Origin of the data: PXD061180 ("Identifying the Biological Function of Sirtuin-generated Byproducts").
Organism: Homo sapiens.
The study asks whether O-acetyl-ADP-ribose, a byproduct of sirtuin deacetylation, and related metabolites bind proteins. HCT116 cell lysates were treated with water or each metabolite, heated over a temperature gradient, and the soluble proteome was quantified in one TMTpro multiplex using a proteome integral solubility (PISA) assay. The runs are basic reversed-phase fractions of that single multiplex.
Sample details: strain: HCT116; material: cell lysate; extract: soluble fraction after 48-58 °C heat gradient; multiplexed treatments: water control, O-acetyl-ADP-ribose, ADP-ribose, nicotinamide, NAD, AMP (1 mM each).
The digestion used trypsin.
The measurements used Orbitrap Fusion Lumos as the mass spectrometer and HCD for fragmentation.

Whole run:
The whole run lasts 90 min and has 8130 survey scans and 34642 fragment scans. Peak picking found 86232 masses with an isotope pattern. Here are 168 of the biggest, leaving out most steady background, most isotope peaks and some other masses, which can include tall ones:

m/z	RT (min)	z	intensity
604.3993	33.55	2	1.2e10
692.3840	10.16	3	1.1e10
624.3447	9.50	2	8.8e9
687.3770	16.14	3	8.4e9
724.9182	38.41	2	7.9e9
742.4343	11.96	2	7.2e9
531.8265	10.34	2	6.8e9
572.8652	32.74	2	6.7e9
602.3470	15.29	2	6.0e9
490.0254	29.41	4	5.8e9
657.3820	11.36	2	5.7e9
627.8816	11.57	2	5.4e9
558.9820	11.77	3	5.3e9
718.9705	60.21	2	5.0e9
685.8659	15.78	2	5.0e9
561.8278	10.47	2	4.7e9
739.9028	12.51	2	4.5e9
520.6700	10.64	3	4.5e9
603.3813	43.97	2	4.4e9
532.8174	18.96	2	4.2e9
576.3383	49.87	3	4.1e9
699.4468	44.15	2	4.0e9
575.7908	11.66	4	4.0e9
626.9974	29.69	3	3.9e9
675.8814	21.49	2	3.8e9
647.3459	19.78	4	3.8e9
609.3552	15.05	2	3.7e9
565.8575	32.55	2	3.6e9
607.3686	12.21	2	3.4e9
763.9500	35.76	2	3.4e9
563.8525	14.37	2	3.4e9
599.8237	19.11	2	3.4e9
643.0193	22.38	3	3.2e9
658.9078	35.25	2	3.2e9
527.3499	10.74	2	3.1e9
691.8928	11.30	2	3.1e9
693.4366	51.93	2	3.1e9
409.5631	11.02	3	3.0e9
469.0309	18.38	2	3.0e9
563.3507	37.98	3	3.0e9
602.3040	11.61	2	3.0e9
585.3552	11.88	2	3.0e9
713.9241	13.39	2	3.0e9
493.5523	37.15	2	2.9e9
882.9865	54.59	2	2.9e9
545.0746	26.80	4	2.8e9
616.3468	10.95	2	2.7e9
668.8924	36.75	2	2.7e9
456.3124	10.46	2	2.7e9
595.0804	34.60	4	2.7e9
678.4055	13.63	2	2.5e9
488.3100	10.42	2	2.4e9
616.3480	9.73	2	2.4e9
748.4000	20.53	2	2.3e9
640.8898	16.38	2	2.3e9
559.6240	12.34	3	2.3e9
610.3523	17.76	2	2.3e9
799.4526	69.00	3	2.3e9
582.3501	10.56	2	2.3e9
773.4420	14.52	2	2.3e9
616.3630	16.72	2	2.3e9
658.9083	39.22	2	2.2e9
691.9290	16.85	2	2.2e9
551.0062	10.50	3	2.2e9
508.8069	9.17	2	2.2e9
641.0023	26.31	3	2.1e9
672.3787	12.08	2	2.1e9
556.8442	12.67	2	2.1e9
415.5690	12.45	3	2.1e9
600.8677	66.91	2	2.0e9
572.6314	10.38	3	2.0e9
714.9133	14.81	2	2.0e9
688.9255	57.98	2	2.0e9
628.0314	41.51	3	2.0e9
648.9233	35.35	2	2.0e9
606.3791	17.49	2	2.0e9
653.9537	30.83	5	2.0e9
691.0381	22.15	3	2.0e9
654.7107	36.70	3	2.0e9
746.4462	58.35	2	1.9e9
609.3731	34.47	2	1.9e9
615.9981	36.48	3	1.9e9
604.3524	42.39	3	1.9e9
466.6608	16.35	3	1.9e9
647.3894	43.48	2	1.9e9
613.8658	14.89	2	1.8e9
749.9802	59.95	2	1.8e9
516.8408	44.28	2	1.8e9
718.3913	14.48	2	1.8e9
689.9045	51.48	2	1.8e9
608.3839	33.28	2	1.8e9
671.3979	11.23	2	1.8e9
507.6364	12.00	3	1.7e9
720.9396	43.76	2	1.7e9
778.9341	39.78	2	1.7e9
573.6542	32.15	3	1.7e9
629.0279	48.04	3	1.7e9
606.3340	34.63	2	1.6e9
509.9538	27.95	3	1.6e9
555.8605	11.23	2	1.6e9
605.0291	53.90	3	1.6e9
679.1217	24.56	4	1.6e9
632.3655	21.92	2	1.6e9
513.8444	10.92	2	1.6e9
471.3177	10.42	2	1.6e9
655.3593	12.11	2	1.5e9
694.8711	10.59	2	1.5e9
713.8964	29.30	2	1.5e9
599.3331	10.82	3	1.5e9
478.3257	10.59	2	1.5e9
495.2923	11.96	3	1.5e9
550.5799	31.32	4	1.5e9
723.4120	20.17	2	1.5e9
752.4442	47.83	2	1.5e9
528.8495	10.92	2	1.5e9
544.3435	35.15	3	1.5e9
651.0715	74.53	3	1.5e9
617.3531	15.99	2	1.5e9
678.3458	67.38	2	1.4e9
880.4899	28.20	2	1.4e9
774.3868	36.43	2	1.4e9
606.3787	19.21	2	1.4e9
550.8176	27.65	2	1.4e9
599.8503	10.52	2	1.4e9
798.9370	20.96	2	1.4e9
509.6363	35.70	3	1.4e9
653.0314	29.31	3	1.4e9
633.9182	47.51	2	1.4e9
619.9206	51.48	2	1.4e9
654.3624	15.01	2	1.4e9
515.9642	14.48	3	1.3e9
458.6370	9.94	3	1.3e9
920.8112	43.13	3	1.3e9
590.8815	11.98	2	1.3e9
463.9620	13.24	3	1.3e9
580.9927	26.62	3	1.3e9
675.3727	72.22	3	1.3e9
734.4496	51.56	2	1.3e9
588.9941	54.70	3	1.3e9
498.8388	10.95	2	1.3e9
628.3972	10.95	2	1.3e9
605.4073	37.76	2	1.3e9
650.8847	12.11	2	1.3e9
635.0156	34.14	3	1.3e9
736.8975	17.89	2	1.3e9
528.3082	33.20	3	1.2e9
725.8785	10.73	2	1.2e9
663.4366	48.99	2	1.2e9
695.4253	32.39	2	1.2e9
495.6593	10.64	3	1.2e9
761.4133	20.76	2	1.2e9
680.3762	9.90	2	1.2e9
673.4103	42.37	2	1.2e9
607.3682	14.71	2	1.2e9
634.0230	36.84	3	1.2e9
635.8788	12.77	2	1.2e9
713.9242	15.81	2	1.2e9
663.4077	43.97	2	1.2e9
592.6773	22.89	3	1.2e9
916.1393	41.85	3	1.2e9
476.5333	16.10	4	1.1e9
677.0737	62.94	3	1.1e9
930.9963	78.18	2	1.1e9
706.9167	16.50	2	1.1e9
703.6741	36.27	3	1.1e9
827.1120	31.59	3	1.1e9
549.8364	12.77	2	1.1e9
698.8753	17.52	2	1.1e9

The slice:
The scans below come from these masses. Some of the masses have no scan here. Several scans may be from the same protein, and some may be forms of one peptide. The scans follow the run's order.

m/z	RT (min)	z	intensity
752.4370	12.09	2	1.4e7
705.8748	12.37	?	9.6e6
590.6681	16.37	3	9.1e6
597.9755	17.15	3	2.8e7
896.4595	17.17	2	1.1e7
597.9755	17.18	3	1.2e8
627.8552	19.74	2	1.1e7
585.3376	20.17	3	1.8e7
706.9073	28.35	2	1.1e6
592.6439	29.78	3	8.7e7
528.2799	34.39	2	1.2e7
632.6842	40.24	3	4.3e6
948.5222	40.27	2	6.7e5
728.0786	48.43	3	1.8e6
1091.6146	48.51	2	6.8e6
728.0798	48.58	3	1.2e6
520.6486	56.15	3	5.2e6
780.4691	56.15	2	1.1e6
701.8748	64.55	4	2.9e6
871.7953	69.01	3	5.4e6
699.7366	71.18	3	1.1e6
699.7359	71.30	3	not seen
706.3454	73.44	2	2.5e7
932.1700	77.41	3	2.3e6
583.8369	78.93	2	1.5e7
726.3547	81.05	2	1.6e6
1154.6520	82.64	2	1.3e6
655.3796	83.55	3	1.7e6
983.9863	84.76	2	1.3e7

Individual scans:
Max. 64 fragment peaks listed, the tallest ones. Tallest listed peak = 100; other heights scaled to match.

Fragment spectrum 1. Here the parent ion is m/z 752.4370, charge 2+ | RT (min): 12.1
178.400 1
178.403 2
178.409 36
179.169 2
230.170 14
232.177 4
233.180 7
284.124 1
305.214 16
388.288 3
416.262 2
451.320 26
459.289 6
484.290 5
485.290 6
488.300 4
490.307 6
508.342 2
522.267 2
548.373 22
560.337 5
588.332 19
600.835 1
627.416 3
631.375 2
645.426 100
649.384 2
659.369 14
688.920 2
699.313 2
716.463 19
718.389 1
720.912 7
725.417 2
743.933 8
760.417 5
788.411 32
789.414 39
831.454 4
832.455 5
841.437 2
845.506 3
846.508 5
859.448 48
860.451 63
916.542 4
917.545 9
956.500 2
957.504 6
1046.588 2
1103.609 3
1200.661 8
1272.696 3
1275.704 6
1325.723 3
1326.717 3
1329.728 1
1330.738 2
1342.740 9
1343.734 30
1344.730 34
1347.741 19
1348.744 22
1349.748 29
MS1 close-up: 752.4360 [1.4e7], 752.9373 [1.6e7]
Assigned peaks: none made
Best candidate: unassigned

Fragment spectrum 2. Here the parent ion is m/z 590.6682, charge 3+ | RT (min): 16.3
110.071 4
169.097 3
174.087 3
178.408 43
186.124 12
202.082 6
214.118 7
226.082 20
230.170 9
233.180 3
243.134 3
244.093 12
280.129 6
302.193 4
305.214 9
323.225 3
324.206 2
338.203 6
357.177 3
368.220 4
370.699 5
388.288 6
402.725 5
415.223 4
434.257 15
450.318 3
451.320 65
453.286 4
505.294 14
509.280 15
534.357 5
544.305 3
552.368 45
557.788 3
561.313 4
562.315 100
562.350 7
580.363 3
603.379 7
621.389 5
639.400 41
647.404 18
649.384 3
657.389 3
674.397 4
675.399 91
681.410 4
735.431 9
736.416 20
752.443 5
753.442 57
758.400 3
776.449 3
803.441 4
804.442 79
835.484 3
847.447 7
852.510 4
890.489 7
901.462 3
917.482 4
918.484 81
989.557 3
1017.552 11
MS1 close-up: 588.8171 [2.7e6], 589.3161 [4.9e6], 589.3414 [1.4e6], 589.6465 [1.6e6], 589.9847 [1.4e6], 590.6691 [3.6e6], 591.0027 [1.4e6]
Assigned peaks:
174.09 → int. NS-CO
186.12 → int. NV-CO
202.08 → int. NS
214.12 → int. NV
226.08 → int. EN-H2O
243.13 → int. IE
244.09 → int. EN
305.21 → intact tag
357.18 → int. IEN
368.22 → y4-H2O^2+
434.26 → b1
451.32 → y1
505.29 → b2
534.36 → y2-H2O
544.31 → b3-H2O
552.37 → y2
562.32 → b3
621.39 → y3-H2O
639.40 → y3
647.40 → a4
657.39 → b4-H2O
675.40 → b4
735.43 → y4-H2O
736.42 → y4-NH3
753.44 → y4
776.45 → a5
804.44 → b5
835.48 → y5-NH3
852.51 → y5
890.49 → a6
901.46 → b6-NH3
918.48 → b6
989.56 → a7
1017.55 → b7
Best candidate: (tmtpro)-EAGIENVNSTK(tmtpro) (prob. 99%)
Protein: ATP-binding cassette sub-family C member 2 (ABCC2, Q92887)

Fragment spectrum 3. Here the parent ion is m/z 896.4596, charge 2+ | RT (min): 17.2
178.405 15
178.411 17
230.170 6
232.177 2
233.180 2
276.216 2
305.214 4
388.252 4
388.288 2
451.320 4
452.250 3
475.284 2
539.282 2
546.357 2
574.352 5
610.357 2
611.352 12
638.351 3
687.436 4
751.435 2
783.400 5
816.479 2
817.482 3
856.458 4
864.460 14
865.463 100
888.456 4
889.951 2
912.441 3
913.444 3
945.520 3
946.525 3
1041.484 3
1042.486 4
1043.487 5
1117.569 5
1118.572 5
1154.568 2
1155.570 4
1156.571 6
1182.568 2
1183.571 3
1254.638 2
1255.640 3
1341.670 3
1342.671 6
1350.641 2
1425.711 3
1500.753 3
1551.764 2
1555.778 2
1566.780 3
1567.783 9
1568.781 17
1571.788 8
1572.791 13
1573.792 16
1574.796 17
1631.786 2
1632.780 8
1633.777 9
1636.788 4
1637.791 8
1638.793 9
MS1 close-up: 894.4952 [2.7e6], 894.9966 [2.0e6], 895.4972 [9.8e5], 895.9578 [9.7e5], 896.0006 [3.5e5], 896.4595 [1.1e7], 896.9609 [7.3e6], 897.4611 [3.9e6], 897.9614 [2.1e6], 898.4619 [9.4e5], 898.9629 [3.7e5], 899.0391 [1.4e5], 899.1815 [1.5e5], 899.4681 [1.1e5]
Assigned peaks:
305.21 → intact tag
451.32 → y1
452.25 → b1
475.28 → b2-CH4SO
539.28 → b2
574.35 → b3-CH4SO
610.36 → a3
611.35 → y2
638.35 → b3
687.44 → b4-CH4SO
751.44 → b4
783.40 → y4
816.48 → b5-CH4SO
864.46 → parent-CH4SO^2+
912.44 → y5
913.44 → y5 isotope
945.52 → b6-CH4SO
946.53 → b6-CH4SO isotope
1041.48 → y6
1042.49 → y6 isotope
1117.57 → b8-CH4SO
1118.57 → b8-CH4SO isotope
1154.57 → y7
Best candidate: (tmtpro)-M(ox)SVIEEGDC(cam)K(tmtpro) (prob. 90%)
Protein: Glycogen phosphorylase, brain form (PYGB, P11216)

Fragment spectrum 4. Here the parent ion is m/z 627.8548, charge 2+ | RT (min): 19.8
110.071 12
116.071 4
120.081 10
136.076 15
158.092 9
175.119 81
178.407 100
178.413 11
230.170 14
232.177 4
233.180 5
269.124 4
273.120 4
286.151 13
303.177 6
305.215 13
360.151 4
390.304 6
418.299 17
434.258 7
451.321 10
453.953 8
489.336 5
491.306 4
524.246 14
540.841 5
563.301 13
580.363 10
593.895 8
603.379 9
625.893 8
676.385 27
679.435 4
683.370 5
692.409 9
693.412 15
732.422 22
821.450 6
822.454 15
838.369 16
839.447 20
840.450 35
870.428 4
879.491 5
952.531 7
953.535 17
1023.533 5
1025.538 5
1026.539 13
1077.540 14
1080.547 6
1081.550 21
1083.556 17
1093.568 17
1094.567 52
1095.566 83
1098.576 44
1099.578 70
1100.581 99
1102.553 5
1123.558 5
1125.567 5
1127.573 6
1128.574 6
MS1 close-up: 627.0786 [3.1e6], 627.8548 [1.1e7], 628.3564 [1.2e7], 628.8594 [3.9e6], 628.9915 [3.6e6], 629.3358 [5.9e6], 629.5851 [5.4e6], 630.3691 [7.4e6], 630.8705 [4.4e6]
Assigned peaks:
136.08 → imm. Y
158.09 → y1-NH3
175.12 → y1
286.15 → y2-NH3
303.18 → y2
305.22 → intact tag
434.26 → b1
563.30 → b2
676.39 → b3
692.41 → y5
821.45 → y6
839.45 → b4
952.53 → b5
Best candidate: (tmtpro)-EELYLQR (prob. 99%)
Protein: Structural maintenance of chromosomes protein 4 (SMC4, Q9NTJ3)

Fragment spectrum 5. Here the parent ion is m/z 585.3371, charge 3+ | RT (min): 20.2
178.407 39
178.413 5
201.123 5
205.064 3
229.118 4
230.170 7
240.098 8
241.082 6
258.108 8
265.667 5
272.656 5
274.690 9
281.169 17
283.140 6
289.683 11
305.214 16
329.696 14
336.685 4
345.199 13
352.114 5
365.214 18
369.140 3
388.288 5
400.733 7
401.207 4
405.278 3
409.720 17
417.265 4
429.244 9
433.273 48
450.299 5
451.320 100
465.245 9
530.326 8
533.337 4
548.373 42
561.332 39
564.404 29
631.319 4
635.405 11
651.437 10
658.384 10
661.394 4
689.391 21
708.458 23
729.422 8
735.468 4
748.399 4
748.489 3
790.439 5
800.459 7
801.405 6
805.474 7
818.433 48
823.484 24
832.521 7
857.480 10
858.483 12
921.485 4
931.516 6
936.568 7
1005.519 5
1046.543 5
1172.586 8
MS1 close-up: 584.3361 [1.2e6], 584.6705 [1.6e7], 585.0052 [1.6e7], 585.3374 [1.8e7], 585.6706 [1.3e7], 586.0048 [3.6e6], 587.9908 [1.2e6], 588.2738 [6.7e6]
Assigned peaks:
201.12 → int. SL
229.12 → int. LD
240.10 → int. QE-H2O
258.11 → int. QE
305.21 → intact tag
405.28 → a1
433.27 → b1
451.32 → y1
533.34 → a2
561.33 → b2
564.40 → y2
651.44 → y3
661.39 → a3
689.39 → b3
708.46 → y4
790.44 → a4
801.41 → b4-NH3
805.47 → y5-H2O
818.43 → b4
823.48 → y5
931.52 → b5
936.57 → y6
1046.54 → b6
1172.59 → b8-H2O
Best candidate: (tmtpro)-QQQELDGSLK(tmtpro) (prob. 99%)
Protein: STE20-like serine/threonine-protein kinase (SLK, Q9H2G2)

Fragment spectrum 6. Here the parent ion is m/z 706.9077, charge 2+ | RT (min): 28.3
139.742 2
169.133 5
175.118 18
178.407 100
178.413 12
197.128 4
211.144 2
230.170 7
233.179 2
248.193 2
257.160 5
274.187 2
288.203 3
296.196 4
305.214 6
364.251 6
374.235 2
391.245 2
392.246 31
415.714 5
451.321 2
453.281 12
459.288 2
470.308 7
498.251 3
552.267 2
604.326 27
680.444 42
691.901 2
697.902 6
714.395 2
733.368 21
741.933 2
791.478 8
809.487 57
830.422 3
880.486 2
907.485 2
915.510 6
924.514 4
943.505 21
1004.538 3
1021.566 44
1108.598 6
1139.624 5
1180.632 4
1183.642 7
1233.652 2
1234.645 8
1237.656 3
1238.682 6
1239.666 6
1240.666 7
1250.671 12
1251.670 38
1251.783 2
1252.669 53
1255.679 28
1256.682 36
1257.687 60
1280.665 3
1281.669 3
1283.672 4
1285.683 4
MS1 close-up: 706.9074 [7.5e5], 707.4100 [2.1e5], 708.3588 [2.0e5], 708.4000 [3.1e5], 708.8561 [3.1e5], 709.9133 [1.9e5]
Assigned peaks:
169.13 → int. PV-CO
175.12 → y1
197.13 → int. PV
211.14 → int. PL
257.16 → y2-NH3
274.19 → y2
296.20 → int. PVV
305.21 → intact tag
364.25 → a1
392.25 → b1
453.28 → y4-NH3
470.31 → y4
552.27 → int. PDEPL
604.33 → b3
680.44 → y6
697.90 → parent-H2O^2+
733.37 → b4
791.48 → y7-H2O
809.49 → y7
830.42 → b5
907.49 → y8-NH3
915.51 → a6
924.51 → y8
943.51 → b6
1004.54 → y9-NH3
1021.57 → y9
1139.62 → b8
1238.68 → b9
Best candidate: (tmtpro)-SPDEPLPVVR (prob. 99%)
Protein: Probable ATP-dependent RNA helicase DDX28 (DDX28, Q9NUL7)

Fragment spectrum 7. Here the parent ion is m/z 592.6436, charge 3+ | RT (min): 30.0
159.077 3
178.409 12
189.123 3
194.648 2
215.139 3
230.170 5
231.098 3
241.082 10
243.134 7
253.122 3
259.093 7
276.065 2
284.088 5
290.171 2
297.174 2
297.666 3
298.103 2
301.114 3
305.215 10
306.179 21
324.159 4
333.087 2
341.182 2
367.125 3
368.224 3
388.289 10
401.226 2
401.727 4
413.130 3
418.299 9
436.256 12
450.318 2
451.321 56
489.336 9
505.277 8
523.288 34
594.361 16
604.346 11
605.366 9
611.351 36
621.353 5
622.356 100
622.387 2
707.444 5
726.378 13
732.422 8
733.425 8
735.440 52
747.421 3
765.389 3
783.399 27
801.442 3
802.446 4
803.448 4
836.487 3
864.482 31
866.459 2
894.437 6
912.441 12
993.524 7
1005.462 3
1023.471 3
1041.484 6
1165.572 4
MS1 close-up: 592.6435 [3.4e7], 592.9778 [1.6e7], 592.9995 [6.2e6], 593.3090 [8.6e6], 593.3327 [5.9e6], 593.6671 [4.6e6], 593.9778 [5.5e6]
Relative to scan 3, the neutral mass is about 16.00 Da lighter. The peaks in common include that scan's y1, y2, y4, y5 and y6. Shifted by that mass: that scan's b1 to 436.26, b2 to 523.29, b3 to 622.36, b4 to 735.44.
Assigned peaks:
215.14 → int. IE-CO
231.10 → int. EE-CO
241.08 → int. EE-H2O
243.13 → int. IE
259.09 → int. EE
276.07 → int. DC(cam)
297.67 → y2-NH3^2+
305.22 → intact tag
306.18 → y2^2+
333.09 → int. GDC(cam)
436.26 → b1
451.32 → y1
505.28 → b2-H2O
523.29 → b2
594.36 → a3
604.35 → b3-H2O
611.35 → y2
622.36 → b3
707.44 → a4
726.38 → y3
735.44 → b4
765.39 → y4-H2O
783.40 → y4
836.49 → a5
864.48 → b5
894.44 → y5-H2O
912.44 → y5
993.52 → b6
1023.47 → y6-H2O
1041.48 → y6
1165.57 → b8
Best candidate: (tmtpro)-MSVIEEGDC(cam)K(tmtpro) (prob. 99%)
Protein: Glycogen phosphorylase, brain form (PYGB, P11216)

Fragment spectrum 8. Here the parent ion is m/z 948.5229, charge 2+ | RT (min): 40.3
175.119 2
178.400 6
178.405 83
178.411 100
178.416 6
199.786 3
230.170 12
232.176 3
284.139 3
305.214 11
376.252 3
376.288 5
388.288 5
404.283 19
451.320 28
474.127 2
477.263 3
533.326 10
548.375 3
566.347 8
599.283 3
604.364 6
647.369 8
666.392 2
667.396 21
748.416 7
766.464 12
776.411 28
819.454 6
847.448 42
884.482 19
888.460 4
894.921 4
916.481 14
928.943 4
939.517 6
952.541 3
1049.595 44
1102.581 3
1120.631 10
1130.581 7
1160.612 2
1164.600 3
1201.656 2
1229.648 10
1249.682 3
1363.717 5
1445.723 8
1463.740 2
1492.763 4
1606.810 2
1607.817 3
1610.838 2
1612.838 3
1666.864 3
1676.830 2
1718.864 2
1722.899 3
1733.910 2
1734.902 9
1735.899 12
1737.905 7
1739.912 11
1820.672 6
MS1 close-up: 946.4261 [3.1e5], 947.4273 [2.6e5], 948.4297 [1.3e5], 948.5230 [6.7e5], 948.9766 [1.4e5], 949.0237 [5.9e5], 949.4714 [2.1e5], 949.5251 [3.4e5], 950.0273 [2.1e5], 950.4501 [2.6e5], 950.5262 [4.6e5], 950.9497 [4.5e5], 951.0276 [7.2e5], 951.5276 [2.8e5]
Assigned peaks:
284.14 → int. PW
305.21 → intact tag
376.29 → a1
404.28 → b1
451.32 → y1
533.33 → b2
566.35 → y2
599.28 → int. PWVTD
647.37 → b3
667.40 → y3
748.42 → a4
766.46 → y4
776.41 → b4
819.45 → a5
847.45 → b5
939.52 → parent-H2O^2+
952.54 → y5
1049.60 → y6
1102.58 → a7
1120.63 → y7
1130.58 → b7
1201.66 → a8
1229.65 → b8
1249.68 → y8
1363.72 → y9
1445.72 → b10
1492.76 → y10
Best candidate: (tmtpro)-VENEAPWVTDK(tmtpro) (prob. 99%)
Protein: ATP-binding cassette sub-family C member 2 (ABCC2, Q92887)

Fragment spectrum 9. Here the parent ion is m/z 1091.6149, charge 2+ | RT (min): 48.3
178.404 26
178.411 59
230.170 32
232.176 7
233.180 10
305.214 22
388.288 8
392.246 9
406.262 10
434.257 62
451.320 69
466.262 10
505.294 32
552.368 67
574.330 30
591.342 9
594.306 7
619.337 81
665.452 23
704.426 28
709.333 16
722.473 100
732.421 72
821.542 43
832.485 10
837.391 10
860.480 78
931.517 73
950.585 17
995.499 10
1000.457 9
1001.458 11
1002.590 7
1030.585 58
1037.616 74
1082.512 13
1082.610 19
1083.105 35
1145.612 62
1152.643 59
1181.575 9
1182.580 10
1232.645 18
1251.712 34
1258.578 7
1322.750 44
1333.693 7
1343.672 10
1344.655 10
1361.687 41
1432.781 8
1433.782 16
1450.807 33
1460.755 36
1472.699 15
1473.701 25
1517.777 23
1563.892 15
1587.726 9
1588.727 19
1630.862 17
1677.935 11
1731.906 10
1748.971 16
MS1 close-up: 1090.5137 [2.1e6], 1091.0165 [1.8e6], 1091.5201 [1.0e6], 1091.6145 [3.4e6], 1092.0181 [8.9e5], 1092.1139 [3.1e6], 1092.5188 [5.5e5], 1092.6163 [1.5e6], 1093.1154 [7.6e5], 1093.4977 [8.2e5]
Assigned peaks:
305.21 → intact tag
406.26 → a1
434.26 → b1
451.32 → y1
505.29 → b2
552.37 → y2
591.34 → a3
619.34 → b3
665.45 → y3
704.43 → a4
722.47 → y4
732.42 → b4
821.54 → y5
832.49 → a5
860.48 → b5
931.52 → b6
950.59 → y6
1002.59 → a7
1030.59 → b7
1037.62 → y7
1082.61 → parent-H2O^2+
1083.11 → parent-NH3^2+
1145.61 → b8
1152.64 → y8
1232.65 → b9
1251.71 → y9
1322.75 → y10
1333.69 → a10
1343.67 → b10-H2O
1344.66 → b10-NH3
1361.69 → b10
1433.78 → y11-NH3
1450.81 → y11
1460.76 → b11
1517.78 → b12
1563.89 → y12
1630.86 → b13
1677.94 → y13
1731.91 → b14
1748.97 → y14
Best candidate: (tmtpro)-EANIQAVDSEVGLTK(tmtpro) (prob. 99%)
Protein: STE20-like serine/threonine-protein kinase (SLK, Q9H2G2)

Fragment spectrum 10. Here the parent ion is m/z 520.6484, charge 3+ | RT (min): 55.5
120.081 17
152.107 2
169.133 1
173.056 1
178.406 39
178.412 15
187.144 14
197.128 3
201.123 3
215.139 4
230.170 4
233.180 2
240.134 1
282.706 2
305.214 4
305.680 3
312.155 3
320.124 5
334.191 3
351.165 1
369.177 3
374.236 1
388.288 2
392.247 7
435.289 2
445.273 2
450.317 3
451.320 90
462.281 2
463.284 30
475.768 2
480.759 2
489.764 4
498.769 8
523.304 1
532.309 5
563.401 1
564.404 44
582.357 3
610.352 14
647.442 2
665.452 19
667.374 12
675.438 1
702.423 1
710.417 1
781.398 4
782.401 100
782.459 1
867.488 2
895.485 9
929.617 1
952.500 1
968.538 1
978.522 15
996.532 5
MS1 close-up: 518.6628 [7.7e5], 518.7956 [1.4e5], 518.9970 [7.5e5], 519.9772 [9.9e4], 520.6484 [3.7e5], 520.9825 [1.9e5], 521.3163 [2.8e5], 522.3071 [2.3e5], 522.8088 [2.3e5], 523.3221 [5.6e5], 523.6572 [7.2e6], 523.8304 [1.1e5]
Assigned peaks:
120.08 → imm. F
173.06 → int. GD
187.14 → int. LT-CO
197.13 → int. LT-H2O
215.14 → int. LT
282.71 → y2^2+
305.21 → intact tag
320.12 → int. FGD
392.25 → b1
435.29 → a2
445.27 → b2-H2O
451.32 → y1
463.28 → b2
564.40 → y2
582.36 → a3
610.35 → b3
647.44 → y3-H2O
665.45 → y3
667.37 → b4
782.40 → b5
867.49 → a6
895.49 → b6
968.54 → a7
978.52 → b7-H2O
996.53 → b7
Best candidate: (tmtpro)-SAFGDLTIK(tmtpro) (prob. 99%)
Protein: Multivesicular body subunit 12A (MVB12A, Q96EY5)

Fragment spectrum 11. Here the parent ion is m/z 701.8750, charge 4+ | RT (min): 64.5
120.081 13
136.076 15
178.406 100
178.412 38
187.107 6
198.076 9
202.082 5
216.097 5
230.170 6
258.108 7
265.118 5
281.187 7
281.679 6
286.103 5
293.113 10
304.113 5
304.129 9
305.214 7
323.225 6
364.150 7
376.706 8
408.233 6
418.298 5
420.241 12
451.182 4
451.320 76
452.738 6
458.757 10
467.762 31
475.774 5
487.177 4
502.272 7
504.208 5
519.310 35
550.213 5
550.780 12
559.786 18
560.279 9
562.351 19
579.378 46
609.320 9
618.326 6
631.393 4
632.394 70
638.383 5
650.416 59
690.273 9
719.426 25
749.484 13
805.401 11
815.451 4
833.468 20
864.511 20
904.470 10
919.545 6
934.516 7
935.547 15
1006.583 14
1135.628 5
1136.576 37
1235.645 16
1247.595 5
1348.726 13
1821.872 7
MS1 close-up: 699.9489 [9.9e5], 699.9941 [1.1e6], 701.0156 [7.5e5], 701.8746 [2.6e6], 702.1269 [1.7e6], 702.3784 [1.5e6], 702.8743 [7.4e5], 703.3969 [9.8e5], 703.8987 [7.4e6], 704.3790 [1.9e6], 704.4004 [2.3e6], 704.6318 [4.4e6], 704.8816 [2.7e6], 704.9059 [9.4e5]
Assigned peaks:
202.08 → int. SN
216.10 → int. NT
258.11 → int. AAD
281.68 → y2-NH3^2+
286.10 → int. TSD-H2O
304.11 → int. TSD
305.21 → intact tag
420.24 → b1
451.32 → y1
519.31 → b2
562.35 → y2-NH3
579.38 → y2
632.39 → b3
650.42 → y3
719.43 → b4
749.48 → y4
815.45 → b5-H2O
833.47 → b5
864.51 → y5
934.52 → b6
935.55 → y6
1006.58 → y7
1135.63 → y8
1136.58 → b8
1235.65 → b9
1348.73 → b10
Best candidate: (tmtpro)-DVISNTSDVIGTC(cam)EAADVAQK(tmtpro) isolated at M+3 (prob. 90%)
Protein: STE20-like serine/threonine-protein kinase (SLK, Q9H2G2)

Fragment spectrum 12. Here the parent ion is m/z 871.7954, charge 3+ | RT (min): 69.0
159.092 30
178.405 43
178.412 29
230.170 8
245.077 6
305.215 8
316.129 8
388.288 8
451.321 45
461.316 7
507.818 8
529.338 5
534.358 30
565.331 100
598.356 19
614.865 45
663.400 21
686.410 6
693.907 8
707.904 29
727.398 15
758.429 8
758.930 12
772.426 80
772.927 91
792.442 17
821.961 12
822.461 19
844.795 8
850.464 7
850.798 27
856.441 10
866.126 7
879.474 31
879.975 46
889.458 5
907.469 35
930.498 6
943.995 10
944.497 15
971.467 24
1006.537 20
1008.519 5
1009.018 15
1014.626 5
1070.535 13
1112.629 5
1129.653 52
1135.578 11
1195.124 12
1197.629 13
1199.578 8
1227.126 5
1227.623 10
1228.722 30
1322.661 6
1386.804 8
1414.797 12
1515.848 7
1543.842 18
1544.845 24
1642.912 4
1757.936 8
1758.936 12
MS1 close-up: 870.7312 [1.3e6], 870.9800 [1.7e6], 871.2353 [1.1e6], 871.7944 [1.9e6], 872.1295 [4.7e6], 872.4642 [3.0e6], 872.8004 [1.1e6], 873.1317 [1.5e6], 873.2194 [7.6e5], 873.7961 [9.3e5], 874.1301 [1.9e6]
Assigned peaks:
159.09 → imm. W
245.08 → int. ED
305.22 → intact tag
316.13 → int. WE
451.32 → y1
461.32 → b1
507.82 → b6^2+
534.36 → y2-CH4SO
565.33 → b7^2+
598.36 → y2
614.87 → b8^2+
663.40 → y3-CH4SO
707.90 → b9^2+
727.40 → y3
772.43 → b10^2+
772.93 → b10^2+ isotope
792.44 → y4-CH4SO
821.96 → b11^2+
822.46 → b11^2+ isotope
850.46 → parent-CH4SO^3+
856.44 → y4
866.13 → parent-NH3^3+
879.47 → b12^2+
879.98 → b12^2+ isotope
907.47 → y5-CH4SO
944.00 → b13^2+
944.50 → b13^2+ isotope
971.47 → y5
1006.54 → y6-CH4SO
1008.52 → b14^2+
1014.63 → b6
1070.54 → y6
1112.63 → b7-NH3
1129.65 → b7
1135.58 → y7-CH4SO
1199.58 → y7
1228.72 → b8
1386.80 → a9
1414.80 → b9
1515.85 → a10
1543.84 → b10
1544.85 → b10 isotope
1642.91 → b11
1757.94 → b12
1758.94 → b12 isotope
Best candidate: (tmtpro)-RPLTLEDVWEVDEEM(ox)K(tmtpro) (prob. 99%)
Protein: ATP-binding cassette sub-family C member 2 (ABCC2, Q92887)

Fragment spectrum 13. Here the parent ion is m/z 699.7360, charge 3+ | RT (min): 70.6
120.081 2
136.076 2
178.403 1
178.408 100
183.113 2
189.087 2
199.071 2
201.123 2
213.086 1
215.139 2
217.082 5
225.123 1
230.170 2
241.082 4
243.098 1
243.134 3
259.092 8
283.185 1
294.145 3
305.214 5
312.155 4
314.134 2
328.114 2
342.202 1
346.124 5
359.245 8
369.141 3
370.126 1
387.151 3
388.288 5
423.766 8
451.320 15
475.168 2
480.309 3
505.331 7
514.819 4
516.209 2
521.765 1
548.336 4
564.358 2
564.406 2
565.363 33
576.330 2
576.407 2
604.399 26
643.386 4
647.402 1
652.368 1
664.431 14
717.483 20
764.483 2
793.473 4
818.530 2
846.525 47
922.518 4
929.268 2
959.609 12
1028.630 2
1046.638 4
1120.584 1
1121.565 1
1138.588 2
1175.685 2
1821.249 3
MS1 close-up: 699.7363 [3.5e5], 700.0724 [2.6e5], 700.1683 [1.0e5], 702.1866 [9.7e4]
Assigned peaks:
183.11 → int. IS-H2O
189.09 → int. SE-CO
199.07 → int. SE-H2O
201.12 → int. IS
215.14 → int. IE-CO
217.08 → int. SE
225.12 → int. IE-H2O
241.08 → int. EE-H2O
243.13 → int. IE
259.09 → int. EE
283.19 → y2^2+
305.21 → intact tag
328.11 → int. SEE-H2O
342.20 → int. VIE
346.12 → int. SEE
451.32 → y1
475.17 → int. SEEE
505.33 → b2
548.34 → y2-NH3
565.36 → y2
576.41 → a3
604.40 → b3
647.40 → y3-NH3
664.43 → y3
717.48 → b4
793.47 → y4
818.53 → a5
846.53 → b5
922.52 → y5
959.61 → b6
1028.63 → b7-H2O
1046.64 → b7
1120.58 → y7-H2O
1121.57 → y7-NH3
1138.59 → y7
1175.69 → b8
Best candidate: (tmtpro)-SLVIEISEEEVNK(tmtpro) (prob. 99%)
Protein: Structural maintenance of chromosomes protein 4 (SMC4, Q9NTJ3)

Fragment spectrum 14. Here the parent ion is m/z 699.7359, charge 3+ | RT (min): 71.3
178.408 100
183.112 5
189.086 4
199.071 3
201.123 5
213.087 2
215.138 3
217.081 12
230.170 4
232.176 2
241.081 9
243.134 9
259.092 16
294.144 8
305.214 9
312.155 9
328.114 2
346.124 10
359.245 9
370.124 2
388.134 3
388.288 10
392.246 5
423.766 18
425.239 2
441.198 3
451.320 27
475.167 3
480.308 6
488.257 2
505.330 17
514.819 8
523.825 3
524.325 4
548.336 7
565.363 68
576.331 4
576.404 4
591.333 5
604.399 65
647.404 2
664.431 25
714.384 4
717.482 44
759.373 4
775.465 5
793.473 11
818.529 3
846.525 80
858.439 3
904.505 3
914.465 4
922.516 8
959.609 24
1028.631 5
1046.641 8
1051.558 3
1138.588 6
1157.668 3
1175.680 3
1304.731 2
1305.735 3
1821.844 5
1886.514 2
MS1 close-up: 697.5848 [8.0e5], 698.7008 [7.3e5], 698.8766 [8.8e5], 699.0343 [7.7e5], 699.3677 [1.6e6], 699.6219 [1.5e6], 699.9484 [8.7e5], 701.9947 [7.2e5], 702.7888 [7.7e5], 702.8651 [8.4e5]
Same precursor as scan 13. Recurring here: scan 13's b7, b8, y1, y2, y3, y4, y5 and y7.
Assigned peaks:
183.11 → int. IS-H2O
189.09 → int. SE-CO
199.07 → int. SE-H2O
201.12 → int. IS
215.14 → int. IE-CO
217.08 → int. SE
241.08 → int. EE-H2O
243.13 → int. IE
259.09 → int. EE
305.21 → intact tag
328.11 → int. SEE-H2O
346.12 → int. SEE
370.12 → int. EEE-H2O
388.13 → int. EEE
392.25 → b1
451.32 → y1
475.17 → int. SEEE
505.33 → b2
548.34 → y2-NH3
565.36 → y2
576.40 → a3
604.40 → b3
647.40 → y3-NH3
664.43 → y3
717.48 → b4
775.47 → y4-H2O
793.47 → y4
818.53 → a5
846.53 → b5
904.51 → y5-H2O
922.52 → y5
959.61 → b6
1028.63 → b7-H2O
1046.64 → b7
1051.56 → y6
1138.59 → y7
1157.67 → b8-H2O
1175.68 → b8
1304.73 → b9
1305.74 → b9 isotope
Best candidate: (tmtpro)-SLVIEISEEEVNK(tmtpro) (prob. 99%)
Protein: Structural maintenance of chromosomes protein 4 (SMC4, Q9NTJ3)

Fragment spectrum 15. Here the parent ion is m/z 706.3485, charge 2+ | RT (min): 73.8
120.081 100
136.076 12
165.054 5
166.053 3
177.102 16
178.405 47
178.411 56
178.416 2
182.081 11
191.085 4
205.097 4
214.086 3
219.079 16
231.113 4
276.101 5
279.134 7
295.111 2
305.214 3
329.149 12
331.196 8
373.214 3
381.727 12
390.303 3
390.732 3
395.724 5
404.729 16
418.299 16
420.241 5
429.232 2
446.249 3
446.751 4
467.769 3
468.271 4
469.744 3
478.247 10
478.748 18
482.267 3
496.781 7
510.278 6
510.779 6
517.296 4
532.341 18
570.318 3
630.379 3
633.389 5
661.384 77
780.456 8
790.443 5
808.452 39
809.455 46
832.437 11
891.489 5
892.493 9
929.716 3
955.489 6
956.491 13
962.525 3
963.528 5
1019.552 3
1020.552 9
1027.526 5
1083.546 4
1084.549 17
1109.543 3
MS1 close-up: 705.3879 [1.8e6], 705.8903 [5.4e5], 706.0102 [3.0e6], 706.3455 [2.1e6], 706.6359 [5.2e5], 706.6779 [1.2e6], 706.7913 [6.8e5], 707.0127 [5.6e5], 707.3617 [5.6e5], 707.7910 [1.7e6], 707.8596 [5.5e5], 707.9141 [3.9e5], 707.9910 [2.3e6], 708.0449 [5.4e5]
Assigned peaks:
120.08 → imm. F
136.08 → imm. Y
177.10 → int. GF-CO
182.08 → y1
191.09 → int. M(ox)A-CO
205.10 → int. GF
219.08 → int. M(ox)A
276.10 → int. M(ox)AG
295.11 → int. FM(ox)
305.21 → intact tag
329.15 → y2
390.30 → a1
418.30 → b1
532.34 → b2
633.39 → a3
661.38 → b3
780.46 → a4
790.44 → b4-H2O
808.45 → b4
891.49 → b5-CH4SO
955.49 → b5
962.53 → b6-CH4SO
1019.55 → b7-CH4SO
1083.55 → b7
Best candidate: (tmtpro)-LNEFM(ox)AGFY (prob. 99%)
Protein: Structural maintenance of chromosomes protein 4 (SMC4, Q9NTJ3)

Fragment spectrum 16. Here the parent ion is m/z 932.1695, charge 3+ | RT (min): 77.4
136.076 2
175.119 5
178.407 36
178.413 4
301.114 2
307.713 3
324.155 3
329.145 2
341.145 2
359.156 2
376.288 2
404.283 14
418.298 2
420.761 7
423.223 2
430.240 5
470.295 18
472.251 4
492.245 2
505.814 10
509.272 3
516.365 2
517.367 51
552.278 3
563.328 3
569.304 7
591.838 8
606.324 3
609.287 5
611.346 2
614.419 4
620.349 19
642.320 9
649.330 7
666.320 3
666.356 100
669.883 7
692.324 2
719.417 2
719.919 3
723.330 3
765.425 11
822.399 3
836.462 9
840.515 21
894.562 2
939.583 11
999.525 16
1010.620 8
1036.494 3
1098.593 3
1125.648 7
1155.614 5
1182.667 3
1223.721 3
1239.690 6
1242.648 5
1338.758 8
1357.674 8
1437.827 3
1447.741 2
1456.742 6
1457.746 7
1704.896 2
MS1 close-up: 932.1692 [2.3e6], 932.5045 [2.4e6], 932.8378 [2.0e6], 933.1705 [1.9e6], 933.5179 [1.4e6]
Assigned peaks:
136.08 → imm. Y
175.12 → y1
301.11 → int. ADGG
324.16 → int. PPE
329.15 → int. DGGV
359.16 → int. VDSG
376.29 → a1
404.28 → b1
423.22 → int. PPEV
472.25 → y4
492.25 → int. PPPAE
517.37 → b2
552.28 → y5-NH3
569.30 → y5
609.29 → int. PPEVAD
614.42 → b3
649.33 → y6-NH3
666.36 → y6
765.43 → y7
836.46 → y8
840.52 → b5
939.58 → b6
999.53 → y9
1010.62 → b7
1098.59 → y10
1125.65 → b8
1155.61 → y11
1182.67 → b9
1239.69 → b10
1242.65 → y12
1338.76 → b11
1357.67 → y13
1437.83 → b12
1456.74 → y14
1457.75 → y14 isotope
Best candidate: (tmtpro)-VLPPEVADGGVVDSGVYAVPPPAER (prob. 99%)
Protein: Breast cancer anti-estrogen resistance protein 1 (BCAR1, P56945)

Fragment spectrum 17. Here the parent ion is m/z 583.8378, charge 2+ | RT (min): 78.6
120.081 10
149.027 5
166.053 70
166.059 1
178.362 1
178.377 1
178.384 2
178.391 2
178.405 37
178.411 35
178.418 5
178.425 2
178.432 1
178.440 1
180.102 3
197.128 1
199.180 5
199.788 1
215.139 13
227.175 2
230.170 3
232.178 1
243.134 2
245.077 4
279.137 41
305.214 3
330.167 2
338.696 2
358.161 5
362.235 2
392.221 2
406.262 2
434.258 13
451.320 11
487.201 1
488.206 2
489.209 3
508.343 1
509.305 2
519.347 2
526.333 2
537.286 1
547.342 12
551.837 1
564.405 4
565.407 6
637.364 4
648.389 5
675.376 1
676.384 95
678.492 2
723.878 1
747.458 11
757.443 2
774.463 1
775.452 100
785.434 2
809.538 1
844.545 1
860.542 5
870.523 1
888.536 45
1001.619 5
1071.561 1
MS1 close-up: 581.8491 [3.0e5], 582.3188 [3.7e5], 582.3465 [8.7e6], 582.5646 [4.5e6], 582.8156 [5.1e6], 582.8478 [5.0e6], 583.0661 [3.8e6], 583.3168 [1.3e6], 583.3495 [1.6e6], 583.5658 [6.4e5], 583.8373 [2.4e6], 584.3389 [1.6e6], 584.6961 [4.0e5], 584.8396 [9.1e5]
Assigned peaks:
166.05 → y1
199.18 → int. LL-CO
215.14 → y2-CH4SO
227.18 → int. LL
243.13 → int. LE
279.14 → y2
305.21 → intact tag
392.22 → y3
406.26 → a1
434.26 → b1
519.35 → a2
547.34 → b2
551.84 → parent-CH4SO^2+
648.39 → a3
676.38 → b3
747.46 → a4
757.44 → b4-H2O
775.45 → b4
860.54 → a5
870.52 → b5-H2O
888.54 → b5
1001.62 → b6
Best candidate: (tmtpro)-ELEVLLM(ox) (prob. 99%)
Protein: Large ribosomal subunit protein eL32 (RPL32, P62910)

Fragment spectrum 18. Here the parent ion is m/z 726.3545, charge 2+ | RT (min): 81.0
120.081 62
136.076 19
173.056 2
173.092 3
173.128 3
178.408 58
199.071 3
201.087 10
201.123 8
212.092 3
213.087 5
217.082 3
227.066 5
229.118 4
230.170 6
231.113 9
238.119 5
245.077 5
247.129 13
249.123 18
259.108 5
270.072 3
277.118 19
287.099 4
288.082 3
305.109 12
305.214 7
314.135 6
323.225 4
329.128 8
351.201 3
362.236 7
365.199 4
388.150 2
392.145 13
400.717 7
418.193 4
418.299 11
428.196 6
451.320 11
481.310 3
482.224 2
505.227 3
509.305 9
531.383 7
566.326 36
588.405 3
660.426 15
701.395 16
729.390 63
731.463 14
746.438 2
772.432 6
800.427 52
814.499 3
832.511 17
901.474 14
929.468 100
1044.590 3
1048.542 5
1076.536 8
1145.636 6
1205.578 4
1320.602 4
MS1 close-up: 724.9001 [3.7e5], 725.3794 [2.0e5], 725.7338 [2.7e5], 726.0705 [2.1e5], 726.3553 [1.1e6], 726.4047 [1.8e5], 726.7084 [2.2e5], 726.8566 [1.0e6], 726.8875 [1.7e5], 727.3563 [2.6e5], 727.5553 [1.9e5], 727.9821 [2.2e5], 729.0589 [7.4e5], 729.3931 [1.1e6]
Assigned peaks:
120.08 → imm. F
136.08 → imm. Y
173.09 → int. AE-CO
201.09 → int. AE
217.08 → int. ED-CO
227.07 → int. ED-H2O
229.12 → y2-H2O
245.08 → int. ED
247.13 → y2
249.12 → int. EF-CO
259.11 → int. EF-H2O
277.12 → int. EF
305.21 → intact tag
362.24 → b1
392.15 → int. FED
481.31 → a2
505.23 → y4-H2O
509.31 → b2
566.33 → b3
701.40 → a4
729.39 → b4
772.43 → a5
800.43 → b5
901.47 → a6
929.47 → b6
1048.54 → a7
1076.54 → b7
1205.58 → b8
1320.60 → b9
Best candidate: (tmtpro)-GFGYAEFEDL (prob. 99%)
Protein: Eukaryotic translation initiation factor 4B (EIF4B, P23588)

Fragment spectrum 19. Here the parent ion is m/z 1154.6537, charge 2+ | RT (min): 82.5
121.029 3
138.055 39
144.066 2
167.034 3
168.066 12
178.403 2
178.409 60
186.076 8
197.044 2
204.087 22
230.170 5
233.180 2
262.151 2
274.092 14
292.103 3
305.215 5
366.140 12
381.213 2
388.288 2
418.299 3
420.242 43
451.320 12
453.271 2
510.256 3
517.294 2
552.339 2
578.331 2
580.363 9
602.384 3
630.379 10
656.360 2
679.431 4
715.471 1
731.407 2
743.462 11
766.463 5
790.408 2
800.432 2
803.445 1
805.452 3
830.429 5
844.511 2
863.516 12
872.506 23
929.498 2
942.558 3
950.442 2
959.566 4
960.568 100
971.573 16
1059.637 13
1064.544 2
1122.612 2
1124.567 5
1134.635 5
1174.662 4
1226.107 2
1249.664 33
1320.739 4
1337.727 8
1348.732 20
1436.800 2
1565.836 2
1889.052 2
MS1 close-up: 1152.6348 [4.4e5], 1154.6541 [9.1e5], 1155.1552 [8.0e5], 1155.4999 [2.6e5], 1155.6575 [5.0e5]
Assigned peaks:
305.22 → intact tag
381.21 → int. VPPS
420.24 → b1
451.32 → y1
453.27 → int. PLLE
510.26 → int. PPSVE
517.29 → b2
552.34 → int. PLLEV
580.36 → y2
602.38 → a3
630.38 → b3
679.43 → y3
715.47 → a4
743.46 → b4
766.46 → y4
844.51 → a5
863.52 → y5
872.51 → b5
942.56 → y6-H2O
960.57 → y6
971.57 → b6
1059.64 → y7
1134.64 → b7
1174.66 → y8
1249.66 → b8
1320.74 → a9
1337.73 → y9
1348.73 → b9
1436.80 → y10
1565.84 → y11
1889.05 → y14
Best candidate: (tmtpro)-DPLLEVYDVPPSVEK(tmtpro) (prob. 99%)
Protein: Breast cancer anti-estrogen resistance protein 1 (BCAR1, P56945)

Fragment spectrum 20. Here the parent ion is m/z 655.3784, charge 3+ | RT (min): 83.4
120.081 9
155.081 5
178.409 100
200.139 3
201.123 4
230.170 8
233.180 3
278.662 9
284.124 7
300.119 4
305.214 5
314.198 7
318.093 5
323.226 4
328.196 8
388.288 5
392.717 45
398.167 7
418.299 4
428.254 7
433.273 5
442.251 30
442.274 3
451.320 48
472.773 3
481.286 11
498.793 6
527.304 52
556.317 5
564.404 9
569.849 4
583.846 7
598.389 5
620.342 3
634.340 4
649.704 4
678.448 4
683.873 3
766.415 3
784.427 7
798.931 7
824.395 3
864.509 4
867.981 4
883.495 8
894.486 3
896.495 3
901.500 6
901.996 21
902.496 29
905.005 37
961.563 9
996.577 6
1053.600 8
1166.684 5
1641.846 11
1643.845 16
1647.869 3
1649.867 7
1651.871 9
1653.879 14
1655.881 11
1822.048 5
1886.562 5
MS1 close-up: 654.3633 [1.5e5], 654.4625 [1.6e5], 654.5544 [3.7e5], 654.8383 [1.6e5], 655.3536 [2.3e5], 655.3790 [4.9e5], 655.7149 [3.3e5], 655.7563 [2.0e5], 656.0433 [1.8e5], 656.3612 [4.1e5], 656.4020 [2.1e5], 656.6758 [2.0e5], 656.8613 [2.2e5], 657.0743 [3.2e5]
Assigned peaks:
278.66 → b2^2+
305.21 → intact tag
392.72 → b4^2+
442.27 → b1
451.32 → y1
527.30 → b6^2+
556.32 → b2
766.42 → b4-H2O
784.43 → b4
Best candidate: (tmtpro)-HNEVRIDTNQK(tmtpro) isolated at M+2 (prob. 75%)
Protein: ATP-binding cassette sub-family C member 2 (ABCC2, Q92887), if the peptide is right

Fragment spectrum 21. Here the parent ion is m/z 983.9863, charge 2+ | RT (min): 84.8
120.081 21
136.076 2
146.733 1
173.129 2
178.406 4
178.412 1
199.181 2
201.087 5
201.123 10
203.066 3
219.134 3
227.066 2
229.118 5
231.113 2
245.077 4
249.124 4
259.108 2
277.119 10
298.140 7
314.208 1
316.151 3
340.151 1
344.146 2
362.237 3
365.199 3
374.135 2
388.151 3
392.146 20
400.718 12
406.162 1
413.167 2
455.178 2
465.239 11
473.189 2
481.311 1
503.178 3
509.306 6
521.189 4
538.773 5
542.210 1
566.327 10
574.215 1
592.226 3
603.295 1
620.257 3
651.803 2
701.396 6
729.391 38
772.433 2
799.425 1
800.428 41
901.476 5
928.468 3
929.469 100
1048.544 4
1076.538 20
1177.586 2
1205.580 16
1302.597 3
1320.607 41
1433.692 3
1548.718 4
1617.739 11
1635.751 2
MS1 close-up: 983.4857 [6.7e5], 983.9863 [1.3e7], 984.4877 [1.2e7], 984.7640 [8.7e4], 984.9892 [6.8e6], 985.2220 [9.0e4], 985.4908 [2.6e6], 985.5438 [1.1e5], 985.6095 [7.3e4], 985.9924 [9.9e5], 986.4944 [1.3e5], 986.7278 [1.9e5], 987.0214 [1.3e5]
Relative to scan 18, this peptide measures about 515.26 Da heavier. Shared peaks include scan 18's b2, b3, b4, b5, b6, b7, b8 and b9.
Assigned peaks:
120.08 → imm. F
136.08 → imm. Y
201.09 → int. AE
201.12 → y2-H2O
203.07 → int. DS
219.13 → y2
227.07 → int. ED-H2O
229.12 → int. DL
245.08 → int. ED
249.12 → int. EF-CO
259.11 → int. EF-H2O
277.12 → int. EF
298.14 → int. LDS-H2O
314.21 → y3-H2O
316.15 → int. LDS
344.15 → int. DLD
362.24 → b1
374.14 → int. FED-H2O
388.15 → int. EFE-H2O
392.15 → int. FED
406.16 → int. EFE
473.19 → int. EDLD
481.31 → a2
509.31 → b2
521.19 → int. EFED
566.33 → b3
701.40 → a4
729.39 → b4
772.43 → a5
800.43 → b5
901.48 → a6
929.47 → b6
1048.54 → a7
1076.54 → b7
1177.59 → a8
1205.58 → b8
1302.60 → b9-H2O
1320.61 → b9
1433.69 → b10
1548.72 → b11
1617.74 → b12-H2O
1635.75 → b12
Best candidate: (tmtpro)-GFGYAEFEDLDSLLS (prob. 99%)
Protein: Eukaryotic translation initiation factor 4B (EIF4B, P23588)

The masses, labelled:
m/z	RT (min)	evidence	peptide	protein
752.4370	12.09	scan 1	unknown	-
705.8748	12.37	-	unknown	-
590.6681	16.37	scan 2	(tmtpro)-EAGIENVNSTK(tmtpro)	ABCC2
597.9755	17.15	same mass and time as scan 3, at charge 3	(tmtpro)-M(ox)SVIEEGDC(cam)K(tmtpro)	PYGB
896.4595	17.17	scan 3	(tmtpro)-M(ox)SVIEEGDC(cam)K(tmtpro)	PYGB
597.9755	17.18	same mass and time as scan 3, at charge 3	(tmtpro)-M(ox)SVIEEGDC(cam)K(tmtpro)	PYGB
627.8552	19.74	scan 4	(tmtpro)-EELYLQR	SMC4
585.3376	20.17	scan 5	(tmtpro)-QQQELDGSLK(tmtpro)	SLK
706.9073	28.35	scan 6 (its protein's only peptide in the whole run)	(tmtpro)-SPDEPLPVVR	DDX28 (rests on one peptide)
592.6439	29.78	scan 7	(tmtpro)-MSVIEEGDC(cam)K(tmtpro)	PYGB
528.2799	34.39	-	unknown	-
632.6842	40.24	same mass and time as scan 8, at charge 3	(tmtpro)-VENEAPWVTDK(tmtpro)	ABCC2
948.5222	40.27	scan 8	(tmtpro)-VENEAPWVTDK(tmtpro)	ABCC2
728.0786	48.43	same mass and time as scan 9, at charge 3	(tmtpro)-EANIQAVDSEVGLTK(tmtpro)	SLK
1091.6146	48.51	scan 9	(tmtpro)-EANIQAVDSEVGLTK(tmtpro)	SLK
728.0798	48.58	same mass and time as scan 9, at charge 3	(tmtpro)-EANIQAVDSEVGLTK(tmtpro)	SLK
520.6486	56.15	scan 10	(tmtpro)-SAFGDLTIK(tmtpro)	MVB12A
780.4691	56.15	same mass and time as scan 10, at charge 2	(tmtpro)-SAFGDLTIK(tmtpro)	MVB12A
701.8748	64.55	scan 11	(tmtpro)-DVISNTSDVIGTC(cam)EAADVAQK(tmtpro) isolated at M+3	SLK
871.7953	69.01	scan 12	(tmtpro)-RPLTLEDVWEVDEEM(ox)K(tmtpro)	ABCC2
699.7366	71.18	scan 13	(tmtpro)-SLVIEISEEEVNK(tmtpro)	SMC4
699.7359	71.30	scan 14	(tmtpro)-SLVIEISEEEVNK(tmtpro)	SMC4
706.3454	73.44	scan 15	(tmtpro)-LNEFM(ox)AGFY	SMC4
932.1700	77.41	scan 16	(tmtpro)-VLPPEVADGGVVDSGVYAVPPPAER	BCAR1
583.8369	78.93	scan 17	(tmtpro)-ELEVLLM(ox)	RPL32
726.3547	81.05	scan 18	(tmtpro)-GFGYAEFEDL	EIF4B
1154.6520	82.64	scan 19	(tmtpro)-DPLLEVYDVPPSVEK(tmtpro)	BCAR1
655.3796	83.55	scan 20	(tmtpro)-HNEVRIDTNQK(tmtpro) isolated at M+2 (uncertain)	ABCC2, if the peptide is right
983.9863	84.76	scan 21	(tmtpro)-GFGYAEFEDLDSLLS	EIF4B

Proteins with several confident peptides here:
- Scans 2, 8 and 12: 3 peptides of ATP-binding cassette sub-family C member 2 (ABCC2, Q92887). These scans cover residues 219-234, 1278-1288 and 1534-1544 of its 1545 residues. Scan 20 may belong here too.
- Scans 4, 13, 14 and 15: 3 peptides of Structural maintenance of chromosomes protein 4 (SMC4, Q9NTJ3). These scans cover residues 766-778, 1100-1106 and 1132-1140 of its 1288 residues.
- Scans 5, 9 and 11: 3 peptides of STE20-like serine/threonine-protein kinase (SLK, Q9H2G2). These scans cover residues 510-524, 540-560 and 967-976 of its 1235 residues.
- Scans 16 and 19: 2 peptides of Breast cancer anti-estrogen resistance protein 1 (BCAR1, P56945). These scans cover residues 281-295 and 394-418 of its 870 residues.
- Scans 18 and 21: 2 peptides of Eukaryotic translation initiation factor 4B (EIF4B, P23588). These scans cover residues 138-152 of its 611 residues.